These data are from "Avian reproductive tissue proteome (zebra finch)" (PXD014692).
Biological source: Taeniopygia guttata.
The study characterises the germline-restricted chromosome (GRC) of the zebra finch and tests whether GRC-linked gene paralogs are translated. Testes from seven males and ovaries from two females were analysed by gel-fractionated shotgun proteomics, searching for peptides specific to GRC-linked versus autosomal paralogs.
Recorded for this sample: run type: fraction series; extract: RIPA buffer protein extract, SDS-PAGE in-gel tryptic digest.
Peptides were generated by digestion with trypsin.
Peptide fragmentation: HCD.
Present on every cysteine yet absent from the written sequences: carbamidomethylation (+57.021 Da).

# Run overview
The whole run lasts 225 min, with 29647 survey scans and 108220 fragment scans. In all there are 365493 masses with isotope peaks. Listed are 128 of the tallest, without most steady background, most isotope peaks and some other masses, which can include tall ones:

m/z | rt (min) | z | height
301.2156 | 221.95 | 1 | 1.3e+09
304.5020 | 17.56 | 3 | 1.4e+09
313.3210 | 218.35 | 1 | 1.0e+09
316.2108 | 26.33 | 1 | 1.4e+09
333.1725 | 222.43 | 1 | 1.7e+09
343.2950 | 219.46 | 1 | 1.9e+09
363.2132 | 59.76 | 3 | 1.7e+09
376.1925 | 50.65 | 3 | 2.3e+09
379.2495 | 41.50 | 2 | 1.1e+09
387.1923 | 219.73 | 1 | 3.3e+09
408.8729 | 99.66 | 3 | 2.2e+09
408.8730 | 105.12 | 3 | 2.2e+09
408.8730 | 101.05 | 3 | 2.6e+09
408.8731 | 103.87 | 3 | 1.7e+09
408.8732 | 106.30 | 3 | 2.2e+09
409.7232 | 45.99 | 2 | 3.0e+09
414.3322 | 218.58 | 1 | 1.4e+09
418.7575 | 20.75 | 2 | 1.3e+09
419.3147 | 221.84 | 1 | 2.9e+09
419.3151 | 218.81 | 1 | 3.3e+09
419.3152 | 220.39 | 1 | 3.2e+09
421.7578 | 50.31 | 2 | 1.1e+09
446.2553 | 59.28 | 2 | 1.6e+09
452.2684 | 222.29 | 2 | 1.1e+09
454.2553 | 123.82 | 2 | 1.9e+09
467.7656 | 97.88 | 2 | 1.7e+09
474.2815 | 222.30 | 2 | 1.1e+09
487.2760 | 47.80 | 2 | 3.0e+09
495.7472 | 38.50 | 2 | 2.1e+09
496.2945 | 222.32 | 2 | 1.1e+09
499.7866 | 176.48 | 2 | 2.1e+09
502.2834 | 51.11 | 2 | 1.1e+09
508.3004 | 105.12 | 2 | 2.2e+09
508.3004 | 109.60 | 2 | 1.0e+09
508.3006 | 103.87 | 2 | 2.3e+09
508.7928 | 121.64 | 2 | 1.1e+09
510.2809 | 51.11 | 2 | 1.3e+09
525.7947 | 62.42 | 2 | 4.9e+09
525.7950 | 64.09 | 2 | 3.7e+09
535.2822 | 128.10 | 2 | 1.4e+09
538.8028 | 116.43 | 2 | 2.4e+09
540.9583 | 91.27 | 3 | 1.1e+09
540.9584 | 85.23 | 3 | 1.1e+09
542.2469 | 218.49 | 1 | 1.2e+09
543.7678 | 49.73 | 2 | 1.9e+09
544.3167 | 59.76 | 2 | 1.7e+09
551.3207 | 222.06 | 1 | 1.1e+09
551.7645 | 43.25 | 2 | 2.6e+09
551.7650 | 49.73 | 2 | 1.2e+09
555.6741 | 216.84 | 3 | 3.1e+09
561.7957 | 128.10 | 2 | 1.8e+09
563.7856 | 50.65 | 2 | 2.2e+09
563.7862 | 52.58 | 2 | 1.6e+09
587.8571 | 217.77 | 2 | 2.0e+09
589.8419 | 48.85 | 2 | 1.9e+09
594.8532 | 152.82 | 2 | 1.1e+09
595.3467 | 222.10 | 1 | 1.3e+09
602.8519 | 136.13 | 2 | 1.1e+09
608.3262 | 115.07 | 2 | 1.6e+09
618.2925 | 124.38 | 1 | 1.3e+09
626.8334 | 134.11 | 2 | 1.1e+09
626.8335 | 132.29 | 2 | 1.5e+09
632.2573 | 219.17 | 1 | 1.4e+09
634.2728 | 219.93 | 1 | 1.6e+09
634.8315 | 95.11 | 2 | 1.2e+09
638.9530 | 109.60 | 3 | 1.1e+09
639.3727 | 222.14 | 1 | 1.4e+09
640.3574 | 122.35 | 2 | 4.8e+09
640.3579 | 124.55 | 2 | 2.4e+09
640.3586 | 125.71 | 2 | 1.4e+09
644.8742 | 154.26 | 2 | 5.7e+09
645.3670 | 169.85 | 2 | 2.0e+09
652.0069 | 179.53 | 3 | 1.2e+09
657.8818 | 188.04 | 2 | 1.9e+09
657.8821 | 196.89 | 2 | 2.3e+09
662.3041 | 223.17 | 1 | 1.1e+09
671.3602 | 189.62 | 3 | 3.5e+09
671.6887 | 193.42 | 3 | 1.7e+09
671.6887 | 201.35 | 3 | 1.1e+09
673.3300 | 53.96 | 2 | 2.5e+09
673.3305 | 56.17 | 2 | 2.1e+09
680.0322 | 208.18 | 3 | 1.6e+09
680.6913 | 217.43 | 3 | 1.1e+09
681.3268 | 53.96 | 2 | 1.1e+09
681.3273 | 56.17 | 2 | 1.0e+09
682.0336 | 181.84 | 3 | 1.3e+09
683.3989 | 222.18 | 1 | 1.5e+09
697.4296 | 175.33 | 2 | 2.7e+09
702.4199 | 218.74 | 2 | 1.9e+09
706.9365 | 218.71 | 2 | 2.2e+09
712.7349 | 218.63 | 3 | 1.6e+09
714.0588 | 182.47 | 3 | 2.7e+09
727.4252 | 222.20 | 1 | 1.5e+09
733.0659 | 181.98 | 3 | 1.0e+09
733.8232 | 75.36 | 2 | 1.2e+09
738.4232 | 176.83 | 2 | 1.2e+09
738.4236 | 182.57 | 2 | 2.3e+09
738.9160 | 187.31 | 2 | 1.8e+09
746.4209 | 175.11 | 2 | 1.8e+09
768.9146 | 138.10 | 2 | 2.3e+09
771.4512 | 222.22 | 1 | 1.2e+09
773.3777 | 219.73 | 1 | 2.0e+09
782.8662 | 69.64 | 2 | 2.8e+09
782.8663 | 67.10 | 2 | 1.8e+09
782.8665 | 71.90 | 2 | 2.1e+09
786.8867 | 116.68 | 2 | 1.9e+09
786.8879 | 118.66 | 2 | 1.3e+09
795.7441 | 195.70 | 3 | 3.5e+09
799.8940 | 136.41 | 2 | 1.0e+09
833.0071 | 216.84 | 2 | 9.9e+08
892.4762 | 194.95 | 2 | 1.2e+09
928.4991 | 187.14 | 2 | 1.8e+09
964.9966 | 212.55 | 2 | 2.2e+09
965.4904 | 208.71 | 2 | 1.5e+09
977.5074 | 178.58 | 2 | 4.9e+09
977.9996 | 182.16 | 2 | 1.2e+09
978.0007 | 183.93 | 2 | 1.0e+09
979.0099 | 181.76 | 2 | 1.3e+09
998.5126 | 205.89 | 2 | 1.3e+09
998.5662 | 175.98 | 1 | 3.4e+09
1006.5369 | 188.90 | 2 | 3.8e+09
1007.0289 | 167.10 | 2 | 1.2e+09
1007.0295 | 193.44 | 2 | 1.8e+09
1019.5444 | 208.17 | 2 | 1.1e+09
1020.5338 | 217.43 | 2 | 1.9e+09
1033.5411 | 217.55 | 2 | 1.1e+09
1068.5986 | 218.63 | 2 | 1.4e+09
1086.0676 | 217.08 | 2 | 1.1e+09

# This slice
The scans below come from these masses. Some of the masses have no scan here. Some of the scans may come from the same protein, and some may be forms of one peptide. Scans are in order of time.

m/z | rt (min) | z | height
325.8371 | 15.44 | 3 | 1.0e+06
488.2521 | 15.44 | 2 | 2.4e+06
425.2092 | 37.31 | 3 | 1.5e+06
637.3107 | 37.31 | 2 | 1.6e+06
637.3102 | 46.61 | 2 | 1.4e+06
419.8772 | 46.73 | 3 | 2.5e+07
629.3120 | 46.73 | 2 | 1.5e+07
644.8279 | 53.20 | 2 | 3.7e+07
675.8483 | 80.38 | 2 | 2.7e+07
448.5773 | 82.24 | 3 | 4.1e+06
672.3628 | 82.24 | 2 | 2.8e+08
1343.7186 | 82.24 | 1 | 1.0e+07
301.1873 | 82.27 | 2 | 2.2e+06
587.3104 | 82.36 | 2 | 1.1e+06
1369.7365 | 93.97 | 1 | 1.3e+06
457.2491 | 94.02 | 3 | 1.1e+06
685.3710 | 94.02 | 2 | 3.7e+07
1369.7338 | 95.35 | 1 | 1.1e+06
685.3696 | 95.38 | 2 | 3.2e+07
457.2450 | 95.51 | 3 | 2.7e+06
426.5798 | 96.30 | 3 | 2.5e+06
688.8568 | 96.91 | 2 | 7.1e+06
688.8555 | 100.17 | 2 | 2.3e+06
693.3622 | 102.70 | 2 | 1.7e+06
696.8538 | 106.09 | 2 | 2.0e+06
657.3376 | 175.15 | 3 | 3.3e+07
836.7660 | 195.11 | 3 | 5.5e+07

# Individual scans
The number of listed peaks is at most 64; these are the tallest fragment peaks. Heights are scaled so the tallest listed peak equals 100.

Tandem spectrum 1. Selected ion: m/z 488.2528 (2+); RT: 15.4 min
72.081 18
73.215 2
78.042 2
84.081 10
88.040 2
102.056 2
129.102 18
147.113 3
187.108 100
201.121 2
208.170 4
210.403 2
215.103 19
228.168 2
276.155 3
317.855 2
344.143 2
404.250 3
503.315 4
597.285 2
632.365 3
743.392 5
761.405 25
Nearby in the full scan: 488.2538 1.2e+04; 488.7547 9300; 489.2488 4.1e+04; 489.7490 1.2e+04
What each peak is: [(147.113, "y1 +K"), (276.155, "y2 +E"), (404.250, "y3 +K"), (503.315, "y4 +V"), (632.365, "y5 +E"), (761.405, "y6 +E"), (215.103, "b2 +DV"), (344.143, "b3 +E"), (129.102, "y1-H2O"), (743.392, "y6-H2O"), (88.040, "a1"), (187.108, "a2"), (228.168, "VK internal"), (72.081, "immonium V"), (84.081, "immonium K-NH3"), (102.056, "immonium E")]
Candidate: DVEEVKEK (0.99)

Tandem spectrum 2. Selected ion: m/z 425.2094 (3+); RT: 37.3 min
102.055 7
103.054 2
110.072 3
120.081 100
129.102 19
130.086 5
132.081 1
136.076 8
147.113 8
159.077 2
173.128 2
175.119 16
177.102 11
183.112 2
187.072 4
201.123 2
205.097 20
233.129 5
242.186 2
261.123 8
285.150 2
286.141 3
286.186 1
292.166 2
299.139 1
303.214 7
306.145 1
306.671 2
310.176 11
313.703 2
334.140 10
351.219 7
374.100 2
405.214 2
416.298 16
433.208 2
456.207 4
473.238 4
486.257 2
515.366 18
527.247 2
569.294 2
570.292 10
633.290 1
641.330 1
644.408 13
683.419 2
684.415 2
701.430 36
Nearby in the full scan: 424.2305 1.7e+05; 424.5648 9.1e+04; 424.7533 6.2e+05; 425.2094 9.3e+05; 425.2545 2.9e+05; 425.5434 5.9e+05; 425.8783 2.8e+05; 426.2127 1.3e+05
What each peak is: [(147.113, "y1 +K"), (310.176, "y2 +Y"), (473.238, "y3 +Y"), (570.292, "y4 +P"), (641.330, "y5 +A"), (242.186, "b2 +LK"), (486.257, "b4 +ED"), (633.290, "b5 +M(ox)"), (129.102, "y1-H2O"), (130.086, "y1-NH3"), (292.166, "y2-H2O"), (569.294, "b5-CH4SO"), (102.055, "immonium E"), (136.076, "immonium Y")]
Candidate: LKEDM(ox)APYYK (0.90)

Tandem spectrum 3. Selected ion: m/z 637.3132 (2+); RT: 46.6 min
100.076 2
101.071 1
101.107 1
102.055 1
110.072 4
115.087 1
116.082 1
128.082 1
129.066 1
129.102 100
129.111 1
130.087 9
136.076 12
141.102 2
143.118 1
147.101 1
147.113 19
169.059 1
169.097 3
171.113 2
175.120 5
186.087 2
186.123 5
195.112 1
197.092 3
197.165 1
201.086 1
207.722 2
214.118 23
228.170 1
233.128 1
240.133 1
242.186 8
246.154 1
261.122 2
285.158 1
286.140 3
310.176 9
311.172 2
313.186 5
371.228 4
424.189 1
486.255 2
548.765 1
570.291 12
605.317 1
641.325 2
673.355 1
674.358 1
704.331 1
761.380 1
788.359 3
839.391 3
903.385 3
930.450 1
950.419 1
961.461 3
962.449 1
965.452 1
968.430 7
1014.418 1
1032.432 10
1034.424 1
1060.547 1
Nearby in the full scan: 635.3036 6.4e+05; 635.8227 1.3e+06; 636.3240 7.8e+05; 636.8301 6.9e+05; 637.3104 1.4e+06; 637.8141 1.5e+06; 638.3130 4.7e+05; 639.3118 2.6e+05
Same neutral mass as scan 2, in a different charge state, but 9 min later. The peaks in common include that scan's b2, b4, y1, y2, y4 and y5.
What each peak is: [(147.113, "y1 +K"), (310.176, "y2 +Y"), (570.291, "y4 +PY"), (641.325, "y5 +A"), (788.359, "y6 +M(ox)"), (903.385, "y7 +D"), (1032.432, "y8 +E"), (242.186, "b2 +LK"), (371.228, "b3 +E"), (486.255, "b4 +D"), (704.331, "b6 +M(ox)A"), (129.102, "y1-H2O"), (130.087, "y1-NH3"), (839.391, "y7-CH4SO"), (968.430, "y8-CH4SO"), (1014.418, "y8-H2O"), (424.189, "PYY internal"), (101.107, "immonium K"), (102.055, "immonium E"), (136.076, "immonium Y")]
Candidate: LKEDM(ox)APYYK (0.99)

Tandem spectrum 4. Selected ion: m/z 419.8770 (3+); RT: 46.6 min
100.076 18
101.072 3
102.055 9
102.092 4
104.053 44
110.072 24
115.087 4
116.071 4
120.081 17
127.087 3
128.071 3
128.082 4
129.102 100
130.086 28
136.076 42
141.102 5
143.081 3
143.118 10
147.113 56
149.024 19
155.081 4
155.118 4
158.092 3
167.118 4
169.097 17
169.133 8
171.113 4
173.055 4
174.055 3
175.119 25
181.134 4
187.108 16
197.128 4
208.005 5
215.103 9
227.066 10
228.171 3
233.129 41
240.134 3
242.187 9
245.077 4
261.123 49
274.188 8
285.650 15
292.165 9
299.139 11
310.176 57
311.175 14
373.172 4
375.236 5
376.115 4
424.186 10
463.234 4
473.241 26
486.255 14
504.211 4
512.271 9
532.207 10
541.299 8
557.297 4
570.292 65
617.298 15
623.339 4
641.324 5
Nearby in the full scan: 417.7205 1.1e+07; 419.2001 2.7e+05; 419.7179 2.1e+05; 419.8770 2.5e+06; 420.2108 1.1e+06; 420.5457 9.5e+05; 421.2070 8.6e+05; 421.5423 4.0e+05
Against scan 2, the neutral mass is about 16.00 Da lighter. The peaks in common include that scan's b2, b4, y1, y2, y3, y4 and y5. Shifted by that mass: that scan's b5 to 617.298.
What each peak is: [(147.113, "y1 +K"), (310.176, "y2 +Y"), (473.241, "y3 +Y"), (570.292, "y4 +P"), (285.650, "y4++"), (641.324, "y5 +A"), (242.187, "b2 +LK"), (486.255, "b4 +ED"), (617.298, "b5 +M"), (129.102, "y1-H2O"), (130.086, "y1-NH3"), (292.165, "y2-H2O"), (373.172, "KED internal"), (376.115, "EDM internal"), (424.186, "PYY internal"), (504.211, "KEDM internal"), (102.055, "immonium E"), (104.053, "immonium M"), (136.076, "immonium Y")]
Candidate: LKEDMAPYYK (0.99)

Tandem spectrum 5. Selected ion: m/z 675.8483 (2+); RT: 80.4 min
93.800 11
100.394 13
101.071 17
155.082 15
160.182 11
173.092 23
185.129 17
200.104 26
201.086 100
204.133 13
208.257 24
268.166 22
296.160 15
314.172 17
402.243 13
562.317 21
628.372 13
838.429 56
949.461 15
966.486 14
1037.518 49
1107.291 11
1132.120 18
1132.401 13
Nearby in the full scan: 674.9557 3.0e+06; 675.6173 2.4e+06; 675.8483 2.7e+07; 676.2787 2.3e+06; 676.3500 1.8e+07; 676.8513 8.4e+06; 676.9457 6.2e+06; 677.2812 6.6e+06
What each peak is: [(204.133, "y2 +GK"), (562.317, "y6"), (838.429, "y8 +FE"), (966.486, "y9 +Q"), (1037.518, "y10 +A"), (201.086, "b2 +EA"), (314.172, "b3 +I"), (949.461, "y9-NH3"), (296.160, "b3-H2O"), (173.092, "a2"), (185.129, "AI internal"), (200.104, "AQ internal"), (101.071, "immonium Q")]
Candidate: EAIAQFEASTVGK (0.99)

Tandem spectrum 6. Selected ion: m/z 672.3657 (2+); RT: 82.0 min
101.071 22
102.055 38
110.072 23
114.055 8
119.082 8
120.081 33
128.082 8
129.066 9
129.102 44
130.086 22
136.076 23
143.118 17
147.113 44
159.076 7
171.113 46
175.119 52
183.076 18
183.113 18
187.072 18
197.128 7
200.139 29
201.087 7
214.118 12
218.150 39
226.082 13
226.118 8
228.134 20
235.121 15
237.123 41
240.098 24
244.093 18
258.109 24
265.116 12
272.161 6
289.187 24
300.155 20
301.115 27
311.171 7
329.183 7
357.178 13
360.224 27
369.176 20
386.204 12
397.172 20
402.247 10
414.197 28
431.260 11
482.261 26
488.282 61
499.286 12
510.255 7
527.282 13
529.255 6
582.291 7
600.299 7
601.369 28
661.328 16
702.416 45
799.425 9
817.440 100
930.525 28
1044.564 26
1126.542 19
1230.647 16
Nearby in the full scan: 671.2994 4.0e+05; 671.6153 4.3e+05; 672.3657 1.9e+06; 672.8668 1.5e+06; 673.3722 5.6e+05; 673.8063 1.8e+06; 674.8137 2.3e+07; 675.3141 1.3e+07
What each peak is: [(147.113, "y1 +K"), (218.150, "y2 +A"), (289.187, "y3 +A"), (360.224, "y4 +A"), (431.260, "y5 +A"), (488.282, "y6 +G"), (601.369, "y7 +L"), (702.416, "y8 +T"), (817.440, "y9 +D"), (930.525, "y10 +L"), (1044.564, "y11 +N"), (171.113, "b2 +LG"), (300.155, "b3 +E"), (414.197, "b4 +N"), (527.282, "b5 +L"), (129.102, "y1-H2O"), (130.086, "y1-NH3"), (200.139, "y2-H2O"), (799.425, "y9-H2O"), (397.172, "b4-NH3"), (510.255, "b5-NH3"), (143.118, "a2"), (272.161, "a3"), (386.204, "a4"), (499.286, "a5"), (101.071, "GA-CO internal"), (129.066, "GA internal"), (159.076, "GE-CO internal"), (187.072, "GE internal"), (214.118, "AAA internal"), (226.082, "EN-H2O internal"), (228.134, "NL internal"), (244.093, "EN internal"), (301.115, "GEN internal"), (357.178, "ENL internal"), (102.055, "immonium E")]
Candidate: LGENLDTLGAAAAK (0.99)

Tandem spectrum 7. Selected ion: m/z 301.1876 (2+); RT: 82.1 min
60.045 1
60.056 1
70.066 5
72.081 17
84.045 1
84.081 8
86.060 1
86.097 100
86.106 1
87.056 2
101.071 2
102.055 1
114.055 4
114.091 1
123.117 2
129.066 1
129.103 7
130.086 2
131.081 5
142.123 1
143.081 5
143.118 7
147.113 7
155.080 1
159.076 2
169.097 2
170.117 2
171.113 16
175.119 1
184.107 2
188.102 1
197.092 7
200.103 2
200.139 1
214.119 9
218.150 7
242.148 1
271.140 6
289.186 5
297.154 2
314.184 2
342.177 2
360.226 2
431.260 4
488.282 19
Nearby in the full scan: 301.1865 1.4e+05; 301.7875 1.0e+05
Relative to scan 6, this peptide measures about 742.36 Da lighter. The two peak together, so the shorter may have broken off the longer in the ion source. Shared peaks include that scan's b2, y1, y2, y3, y4, y5 and y6.
What each peak is: [(147.113, "y1 +K"), (218.150, "y2 +A"), (289.186, "y3 +A"), (360.226, "y4 +A"), (431.260, "y5 +A"), (488.282, "y6 +G"), (171.113, "b2 +LG"), (242.148, "b3 +A"), (129.103, "y1-H2O"), (130.086, "y1-NH3"), (200.139, "y2-H2O"), (143.118, "a2"), (101.071, "GA-CO internal"), (129.066, "GA internal"), (143.081, "AA internal"), (200.103, "GAA internal"), (214.119, "AAA internal"), (271.140, "GAAA internal"), (84.081, "immonium K-NH3"), (86.097, "immonium L/I")]
Candidate: LGAAAAK (0.99)

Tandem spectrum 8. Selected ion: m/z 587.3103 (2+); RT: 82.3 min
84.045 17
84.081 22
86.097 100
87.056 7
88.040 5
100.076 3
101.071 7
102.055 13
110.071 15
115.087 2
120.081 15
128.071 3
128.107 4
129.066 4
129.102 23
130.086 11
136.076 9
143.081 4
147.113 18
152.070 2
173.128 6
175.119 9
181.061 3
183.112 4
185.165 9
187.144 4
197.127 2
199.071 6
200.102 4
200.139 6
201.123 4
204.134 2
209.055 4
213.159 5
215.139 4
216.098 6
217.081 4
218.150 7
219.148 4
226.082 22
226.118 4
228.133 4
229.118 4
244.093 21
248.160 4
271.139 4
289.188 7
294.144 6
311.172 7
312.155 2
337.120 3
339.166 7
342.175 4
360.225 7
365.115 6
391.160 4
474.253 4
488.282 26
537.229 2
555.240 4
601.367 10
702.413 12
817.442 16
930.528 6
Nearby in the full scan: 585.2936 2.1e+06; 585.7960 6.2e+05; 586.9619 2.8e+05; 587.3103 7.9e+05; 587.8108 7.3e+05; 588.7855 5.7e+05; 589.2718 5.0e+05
Relative to scan 6, the neutral mass is about 170.11 Da lighter. The peaks in common include that scan's y2, y3, y4, y6, y7, y8, y9 and y10. Moved by the same mass: that scan's b4 to 244.093 (b2 here).
What each peak is: [(147.113, "y1 +K"), (218.150, "y2 +A"), (289.188, "y3 +A"), (360.225, "y4 +A"), (488.282, "y6 +GA"), (601.367, "y7 +L"), (702.413, "y8 +T"), (817.442, "y9 +D"), (930.528, "y10 +L"), (244.093, "b2 +EN"), (129.102, "y1-H2O"), (130.086, "y1-NH3"), (200.139, "y2-H2O"), (201.123, "y2-NH3"), (226.082, "b2-H2O"), (339.166, "b3-H2O"), (555.240, "b5-H2O"), (102.055, "a1"), (216.098, "a2"), (101.071, "GA-CO internal"), (115.087, "AA-CO internal"), (129.066, "GA internal"), (143.081, "AA internal"), (187.144, "TL-CO internal"), (197.127, "TL-H2O internal"), (199.071, "DT-H2O internal"), (200.102, "GAA internal"), (215.139, "TL internal"), (217.081, "DT internal"), (228.133, "NL internal"), (229.118, "LD internal"), (271.139, "GAAA internal"), (84.045, "immonium E-H2O"), (84.081, "immonium K-NH3"), (86.097, "immonium L/I"), (87.056, "immonium N"), (88.040, "immonium D")]
Candidate: ENLDTLGAAAAK (0.99)

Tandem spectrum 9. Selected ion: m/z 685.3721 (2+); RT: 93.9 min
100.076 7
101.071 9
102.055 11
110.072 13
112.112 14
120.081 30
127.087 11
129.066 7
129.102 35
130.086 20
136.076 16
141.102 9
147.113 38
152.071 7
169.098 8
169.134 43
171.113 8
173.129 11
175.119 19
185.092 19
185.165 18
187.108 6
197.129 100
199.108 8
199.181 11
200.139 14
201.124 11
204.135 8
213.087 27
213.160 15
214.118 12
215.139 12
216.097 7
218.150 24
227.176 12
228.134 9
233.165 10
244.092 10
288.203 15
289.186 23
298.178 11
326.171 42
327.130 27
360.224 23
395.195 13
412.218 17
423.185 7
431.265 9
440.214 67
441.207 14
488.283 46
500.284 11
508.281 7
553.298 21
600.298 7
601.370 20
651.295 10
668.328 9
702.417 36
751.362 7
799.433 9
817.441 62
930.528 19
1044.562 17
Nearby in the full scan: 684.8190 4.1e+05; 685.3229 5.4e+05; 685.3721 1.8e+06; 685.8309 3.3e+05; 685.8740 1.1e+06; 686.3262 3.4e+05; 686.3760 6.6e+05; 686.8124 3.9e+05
Compared with scan 6, this peptide measures about 26.01 Da heavier. The peaks in common include that scan's y4, y5, y6, y7, y8, y9, y10 and y11. Moved by the same mass: scan 6's b2 to 197.129, b3 to 326.171, b4 to 440.214, b5 to 553.298.
What each peak is: [(147.113, "y1 +K"), (218.150, "y2 +A"), (289.186, "y3 +A"), (360.224, "y4 +A"), (431.265, "y5 +A"), (488.283, "y6 +G"), (601.370, "y7 +L"), (702.417, "y8 +T"), (817.441, "y9 +D"), (930.528, "y10 +L"), (1044.562, "y11 +N"), (197.129, "b2 +(+26)-LG"), (326.171, "b3 +E"), (440.214, "b4 +N"), (553.298, "b5 +L"), (668.328, "b6 +D"), (129.102, "y1-H2O"), (130.086, "y1-NH3"), (200.139, "y2-H2O"), (201.124, "y2-NH3"), (799.433, "y9-H2O"), (423.185, "b4-NH3"), (651.295, "b6-NH3"), (751.362, "b7-H2O"), (112.112, "a1"), (169.134, "a2"), (298.178, "a3"), (412.218, "a4"), (101.071, "GA-CO internal"), (129.066, "GA internal"), (171.113, "LG internal"), (214.118, "AAA internal"), (215.139, "TL internal"), (216.097, "EN-CO internal"), (228.134, "NL internal"), (244.092, "EN internal"), (102.055, "immonium E")]
Candidate: (+26)-LGENLDTLGAAAAK (0.90)

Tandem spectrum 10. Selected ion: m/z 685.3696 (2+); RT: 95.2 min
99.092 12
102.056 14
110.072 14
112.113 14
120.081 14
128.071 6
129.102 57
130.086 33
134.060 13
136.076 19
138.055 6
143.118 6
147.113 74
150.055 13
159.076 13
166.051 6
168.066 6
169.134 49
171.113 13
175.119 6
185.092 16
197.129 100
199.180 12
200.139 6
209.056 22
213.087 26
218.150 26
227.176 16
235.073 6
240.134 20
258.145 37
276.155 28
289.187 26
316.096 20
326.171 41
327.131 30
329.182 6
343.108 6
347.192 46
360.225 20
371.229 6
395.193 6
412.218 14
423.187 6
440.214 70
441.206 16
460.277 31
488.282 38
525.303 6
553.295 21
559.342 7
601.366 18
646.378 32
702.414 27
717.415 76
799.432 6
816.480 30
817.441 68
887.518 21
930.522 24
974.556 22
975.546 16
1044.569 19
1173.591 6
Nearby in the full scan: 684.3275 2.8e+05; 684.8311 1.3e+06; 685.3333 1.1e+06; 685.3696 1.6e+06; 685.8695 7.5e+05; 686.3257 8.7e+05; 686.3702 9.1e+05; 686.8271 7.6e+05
Same precursor as scan 9. Shared peaks include scan 9's y3, y4, y6, y7, y8, y9, y10 and y11.
What each peak is: [(147.113, "y1 +K"), (218.150, "y2 +A"), (289.187, "y3 +A"), (360.225, "y4 +A"), (488.282, "y6 +GA"), (601.366, "y7 +L"), (702.414, "y8 +T"), (817.441, "y9 +D"), (930.522, "y10 +L"), (1044.569, "y11 +N"), (197.129, "b2 +(+26)-LG"), (326.171, "b3 +E"), (440.214, "b4 +N"), (553.295, "b5 +L"), (129.102, "y1-H2O"), (130.086, "y1-NH3"), (200.139, "y2-H2O"), (799.432, "y9-H2O"), (423.187, "b4-NH3"), (112.113, "a1"), (169.134, "a2"), (412.218, "a4"), (525.303, "a5"), (143.118, "LG-CO internal"), (171.113, "LG internal"), (102.056, "immonium E")]
Candidate: (+26)-LGENLDTLGAAAAK (0.90)

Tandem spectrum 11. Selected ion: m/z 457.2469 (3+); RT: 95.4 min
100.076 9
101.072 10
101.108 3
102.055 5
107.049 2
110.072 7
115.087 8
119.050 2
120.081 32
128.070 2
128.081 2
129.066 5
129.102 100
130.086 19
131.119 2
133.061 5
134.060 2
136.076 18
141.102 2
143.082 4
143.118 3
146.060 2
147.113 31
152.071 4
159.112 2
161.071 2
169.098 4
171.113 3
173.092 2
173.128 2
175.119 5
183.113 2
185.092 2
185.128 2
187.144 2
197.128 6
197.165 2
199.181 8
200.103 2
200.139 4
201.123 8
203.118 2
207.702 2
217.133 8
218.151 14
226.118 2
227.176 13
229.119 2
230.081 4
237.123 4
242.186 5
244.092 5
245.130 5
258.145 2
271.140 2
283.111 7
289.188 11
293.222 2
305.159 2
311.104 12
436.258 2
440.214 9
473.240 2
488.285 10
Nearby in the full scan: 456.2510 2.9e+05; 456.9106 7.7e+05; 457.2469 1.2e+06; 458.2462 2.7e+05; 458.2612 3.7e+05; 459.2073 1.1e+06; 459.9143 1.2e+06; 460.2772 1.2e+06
What each peak is: [(147.113, "y1 +K"), (218.151, "y2 +A"), (289.188, "y3 +A"), (488.285, "y6 +GAA"), (197.128, "b2 +(+26)-LG"), (440.214, "b4 +EN"), (129.102, "y1-H2O"), (130.086, "y1-NH3"), (200.139, "y2-H2O"), (201.123, "y2-NH3"), (200.103, "GAA internal"), (271.140, "GAAA internal"), (101.108, "immonium K"), (102.055, "immonium E")]
Candidate: (+26)-LGENLDTLGAAAAK (0.40)

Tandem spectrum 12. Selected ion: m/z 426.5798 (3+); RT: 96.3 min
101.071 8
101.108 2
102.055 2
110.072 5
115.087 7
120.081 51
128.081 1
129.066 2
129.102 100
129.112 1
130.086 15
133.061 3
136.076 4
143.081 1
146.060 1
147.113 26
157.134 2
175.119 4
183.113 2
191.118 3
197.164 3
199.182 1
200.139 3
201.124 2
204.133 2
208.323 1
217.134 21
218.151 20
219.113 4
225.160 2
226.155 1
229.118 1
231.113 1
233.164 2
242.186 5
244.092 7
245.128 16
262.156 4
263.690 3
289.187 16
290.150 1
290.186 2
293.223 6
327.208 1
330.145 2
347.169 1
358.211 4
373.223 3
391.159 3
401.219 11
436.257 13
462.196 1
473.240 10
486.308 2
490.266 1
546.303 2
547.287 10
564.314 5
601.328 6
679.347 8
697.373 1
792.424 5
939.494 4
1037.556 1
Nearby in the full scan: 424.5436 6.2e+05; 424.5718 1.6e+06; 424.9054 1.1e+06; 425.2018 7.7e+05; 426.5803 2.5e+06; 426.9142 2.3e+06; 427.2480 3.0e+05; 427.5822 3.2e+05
What each peak is: [(147.113, "y1 +K"), (218.151, "y2 +A"), (289.187, "y3 +A"), (436.257, "y4 +F"), (564.314, "y5 +Q"), (679.347, "y6 +D"), (792.424, "y7 +L"), (939.494, "y8 +F"), (242.186, "b2 +IK"), (486.308, "b4 +PF"), (129.102, "y1-H2O"), (130.086, "y1-NH3"), (200.139, "y2-H2O"), (201.124, "y2-NH3"), (547.287, "y5-NH3"), (225.160, "b2-NH3"), (290.150, "FAA internal"), (347.169, "QFA internal"), (358.211, "PFL internal"), (373.223, "KPF internal"), (391.159, "DQF internal"), (462.196, "DQFA internal"), (473.240, "PFLD internal"), (101.071, "immonium Q"), (101.108, "immonium K"), (120.081, "immonium F")]
Candidate: IKPFLDQFAAK (0.99)

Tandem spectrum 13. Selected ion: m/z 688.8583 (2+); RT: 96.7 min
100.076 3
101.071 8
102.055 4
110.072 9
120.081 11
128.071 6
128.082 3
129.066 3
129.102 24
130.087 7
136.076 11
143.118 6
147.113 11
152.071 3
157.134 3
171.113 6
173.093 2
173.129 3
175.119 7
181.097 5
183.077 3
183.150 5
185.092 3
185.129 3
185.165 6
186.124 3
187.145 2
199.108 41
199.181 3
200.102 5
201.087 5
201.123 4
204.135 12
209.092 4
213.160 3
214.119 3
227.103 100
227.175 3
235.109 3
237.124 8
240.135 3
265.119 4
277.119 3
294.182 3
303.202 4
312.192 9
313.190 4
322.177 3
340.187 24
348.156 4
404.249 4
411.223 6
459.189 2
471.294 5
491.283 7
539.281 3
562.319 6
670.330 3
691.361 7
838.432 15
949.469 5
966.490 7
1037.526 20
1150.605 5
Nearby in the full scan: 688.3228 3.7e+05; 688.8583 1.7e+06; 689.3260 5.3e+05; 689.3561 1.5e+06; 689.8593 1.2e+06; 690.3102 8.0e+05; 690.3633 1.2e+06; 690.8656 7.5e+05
Compared with scan 5, the neutral mass is about 26.02 Da heavier. The peaks in common include scan 5's y2, y6, y8, y9 and y10. Shifted by that mass: scan 5's b2 to 227.103, b3 to 340.187.
What each peak is: [(147.113, "y1 +K"), (204.135, "y2 +G"), (303.202, "y3 +V"), (404.249, "y4 +T"), (491.283, "y5 +S"), (562.319, "y6 +A"), (691.361, "y7 +E"), (838.432, "y8 +F"), (966.490, "y9 +Q"), (1037.526, "y10 +A"), (1150.605, "y11 +I"), (227.103, "b2 +(+26)-EA"), (340.187, "b3 +I"), (411.223, "b4 +A"), (539.281, "b5 +Q"), (129.102, "y1-H2O"), (130.087, "y1-NH3"), (186.124, "y2-H2O"), (949.469, "y9-NH3"), (209.092, "b2-H2O"), (322.177, "b3-H2O"), (128.071, "a1"), (199.108, "a2"), (312.192, "a3"), (157.134, "AI-CO internal"), (173.093, "EA-CO internal"), (173.129, "TV-CO internal"), (183.077, "EA-H2O internal"), (185.129, "AI internal"), (200.102, "AQ internal"), (201.087, "EA internal"), (201.123, "TV internal"), (277.119, "FE internal"), (313.190, "IAQ internal"), (348.156, "FEA internal"), (101.071, "immonium Q"), (102.055, "immonium E"), (120.081, "immonium F")]
Candidate: (+26)-EAIAQFEASTVGK (0.90)

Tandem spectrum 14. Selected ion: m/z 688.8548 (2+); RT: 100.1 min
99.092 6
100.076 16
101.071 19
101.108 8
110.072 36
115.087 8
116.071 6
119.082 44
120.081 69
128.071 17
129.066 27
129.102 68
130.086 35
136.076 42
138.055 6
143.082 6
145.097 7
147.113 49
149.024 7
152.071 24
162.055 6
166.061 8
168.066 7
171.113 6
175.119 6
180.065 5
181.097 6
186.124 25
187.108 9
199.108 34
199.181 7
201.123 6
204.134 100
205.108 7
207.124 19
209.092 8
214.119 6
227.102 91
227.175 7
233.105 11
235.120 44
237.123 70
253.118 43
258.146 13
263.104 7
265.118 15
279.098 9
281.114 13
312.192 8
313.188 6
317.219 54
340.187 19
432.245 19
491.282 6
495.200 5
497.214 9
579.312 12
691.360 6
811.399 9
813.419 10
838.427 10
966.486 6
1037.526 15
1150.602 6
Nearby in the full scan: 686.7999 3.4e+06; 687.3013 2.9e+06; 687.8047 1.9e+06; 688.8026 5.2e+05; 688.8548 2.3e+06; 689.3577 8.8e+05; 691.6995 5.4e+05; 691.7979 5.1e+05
Same precursor as scan 13, but 3 min later. Shared peaks include scan 13's y1, y2, y5, y7, y8, y9, y10 and y11.
What each peak is: [(147.113, "y1 +K"), (204.134, "y2 +G"), (491.282, "y5 +STV"), (691.360, "y7 +EA"), (838.427, "y8 +F"), (966.486, "y9 +Q"), (1037.526, "y10 +A"), (1150.602, "y11 +I"), (227.102, "b2 +(+26)-EA"), (340.187, "b3 +I"), (129.102, "y1-H2O"), (130.086, "y1-NH3"), (186.124, "y2-H2O"), (187.108, "y2-NH3"), (209.092, "b2-H2O"), (128.071, "a1"), (199.108, "a2"), (312.192, "a3"), (258.146, "TVG internal"), (313.188, "IAQ internal"), (101.071, "immonium Q"), (101.108, "immonium K"), (120.081, "immonium F")]
Candidate: (+26)-EAIAQFEASTVGK (0.90)

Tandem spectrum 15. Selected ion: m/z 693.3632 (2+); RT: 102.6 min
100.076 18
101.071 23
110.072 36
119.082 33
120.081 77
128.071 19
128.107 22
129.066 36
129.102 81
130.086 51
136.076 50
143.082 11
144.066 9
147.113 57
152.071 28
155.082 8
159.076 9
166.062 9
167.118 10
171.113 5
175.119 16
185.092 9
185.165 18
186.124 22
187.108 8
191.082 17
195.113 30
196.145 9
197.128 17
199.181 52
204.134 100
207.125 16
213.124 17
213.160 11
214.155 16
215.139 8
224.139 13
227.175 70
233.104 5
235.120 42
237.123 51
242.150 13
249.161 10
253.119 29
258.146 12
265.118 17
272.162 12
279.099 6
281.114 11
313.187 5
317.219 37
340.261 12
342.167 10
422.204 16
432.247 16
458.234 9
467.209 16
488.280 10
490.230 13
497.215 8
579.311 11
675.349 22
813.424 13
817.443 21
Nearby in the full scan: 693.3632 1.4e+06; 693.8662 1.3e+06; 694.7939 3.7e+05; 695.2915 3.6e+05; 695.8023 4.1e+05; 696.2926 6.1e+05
What each peak is: [(147.113, "y1 +K"), (488.280, "y6"), (817.443, "y9 +DTL"), (213.124, "b2 +(ac)-LG"), (342.167, "b3 +E"), (129.102, "y1-H2O"), (130.086, "y1-NH3"), (272.162, "y3-NH3"), (195.113, "b2-H2O"), (128.107, "a1")]
Candidate: (ac)-LGENLDTLGAAAAK (0.35)

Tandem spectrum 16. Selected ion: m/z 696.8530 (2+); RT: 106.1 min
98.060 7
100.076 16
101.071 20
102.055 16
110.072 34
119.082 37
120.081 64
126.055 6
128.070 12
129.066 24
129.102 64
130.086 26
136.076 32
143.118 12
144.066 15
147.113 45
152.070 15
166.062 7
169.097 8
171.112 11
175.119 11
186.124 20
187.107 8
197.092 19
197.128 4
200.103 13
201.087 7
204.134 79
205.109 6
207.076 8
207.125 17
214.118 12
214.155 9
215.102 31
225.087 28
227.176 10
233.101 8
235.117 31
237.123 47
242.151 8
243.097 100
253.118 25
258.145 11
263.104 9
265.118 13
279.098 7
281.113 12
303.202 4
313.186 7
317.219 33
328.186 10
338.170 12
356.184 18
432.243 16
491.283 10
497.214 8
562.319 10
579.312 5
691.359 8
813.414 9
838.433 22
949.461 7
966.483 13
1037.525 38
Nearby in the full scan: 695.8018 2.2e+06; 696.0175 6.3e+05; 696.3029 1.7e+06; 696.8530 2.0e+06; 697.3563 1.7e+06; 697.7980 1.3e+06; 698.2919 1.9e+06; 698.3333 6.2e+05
Relative to scan 5, this peptide measures about 42.01 Da heavier. Shared peaks include that scan's y2, y6, y8, y9 and y10. Shifted by that mass: that scan's b2 to 243.097, b3 to 356.184.
What each peak is: [(147.113, "y1 +K"), (204.134, "y2 +G"), (303.202, "y3 +V"), (491.283, "y5 +ST"), (562.319, "y6 +A"), (691.359, "y7 +E"), (838.433, "y8 +F"), (966.483, "y9 +Q"), (1037.525, "y10 +A"), (243.097, "b2 +(ac)-EA"), (356.184, "b3 +I"), (129.102, "y1-H2O"), (130.086, "y1-NH3"), (186.124, "y2-H2O"), (187.107, "y2-NH3"), (949.461, "y9-NH3"), (225.087, "b2-H2O"), (338.170, "b3-H2O"), (144.066, "a1"), (215.102, "a2"), (328.186, "a3"), (200.103, "AQ internal"), (201.087, "EA internal"), (258.145, "TVG internal"), (313.186, "IAQ internal"), (101.071, "immonium Q"), (102.055, "immonium E"), (120.081, "immonium F")]
Candidate: (ac)-EAIAQFEASTVGK (0.75)

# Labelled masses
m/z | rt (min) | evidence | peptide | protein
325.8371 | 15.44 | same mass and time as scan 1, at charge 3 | DVEEVKEK | APOA1
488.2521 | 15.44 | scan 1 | DVEEVKEK | APOA1
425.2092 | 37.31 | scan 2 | LKEDM(ox)APYYK | APOA1
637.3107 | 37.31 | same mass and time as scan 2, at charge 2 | LKEDM(ox)APYYK | APOA1
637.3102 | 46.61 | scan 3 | LKEDM(ox)APYYK | APOA1
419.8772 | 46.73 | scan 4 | LKEDMAPYYK | APOA1
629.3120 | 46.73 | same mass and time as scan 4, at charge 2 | LKEDMAPYYK | APOA1
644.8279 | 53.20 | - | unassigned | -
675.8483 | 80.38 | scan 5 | EAIAQFEASTVGK | APOA1
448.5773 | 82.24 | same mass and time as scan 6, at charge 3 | LGENLDTLGAAAAK | APOA1
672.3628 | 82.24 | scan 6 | LGENLDTLGAAAAK | APOA1
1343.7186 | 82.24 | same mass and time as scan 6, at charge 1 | LGENLDTLGAAAAK | APOA1
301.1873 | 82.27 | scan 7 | LGAAAAK | APOA1
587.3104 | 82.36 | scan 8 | ENLDTLGAAAAK | APOA1
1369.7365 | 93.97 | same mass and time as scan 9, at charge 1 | (+26)-LGENLDTLGAAAAK | APOA1
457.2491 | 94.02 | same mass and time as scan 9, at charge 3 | (+26)-LGENLDTLGAAAAK | APOA1
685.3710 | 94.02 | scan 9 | (+26)-LGENLDTLGAAAAK | APOA1
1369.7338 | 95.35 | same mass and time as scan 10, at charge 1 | (+26)-LGENLDTLGAAAAK | APOA1
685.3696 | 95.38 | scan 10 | (+26)-LGENLDTLGAAAAK | APOA1
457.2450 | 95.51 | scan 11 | (+26)-LGENLDTLGAAAAK (only a guess) | APOA1, if the peptide is right
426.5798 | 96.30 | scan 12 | IKPFLDQFAAK | APOA1
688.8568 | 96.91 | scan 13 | (+26)-EAIAQFEASTVGK | APOA1
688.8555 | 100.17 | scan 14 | (+26)-EAIAQFEASTVGK | APOA1
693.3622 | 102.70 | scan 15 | (ac)-LGENLDTLGAAAAK (only a guess) | APOA1, if the peptide is right
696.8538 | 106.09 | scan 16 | (ac)-EAIAQFEASTVGK (uncertain) | APOA1, if the peptide is right
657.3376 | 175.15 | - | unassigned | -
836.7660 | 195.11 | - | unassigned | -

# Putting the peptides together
- Scans 1, 2, 3, 4, 5, 6, 7, 8, 9, 10, 12, 13 and 14: 7 peptides of Apolipoprotein A-I (APOA1, B5G356). These scans cover residues 51-63, 69-92 and 112-130 of its 264 residues. Scans 11, 15 and 16 may belong here too.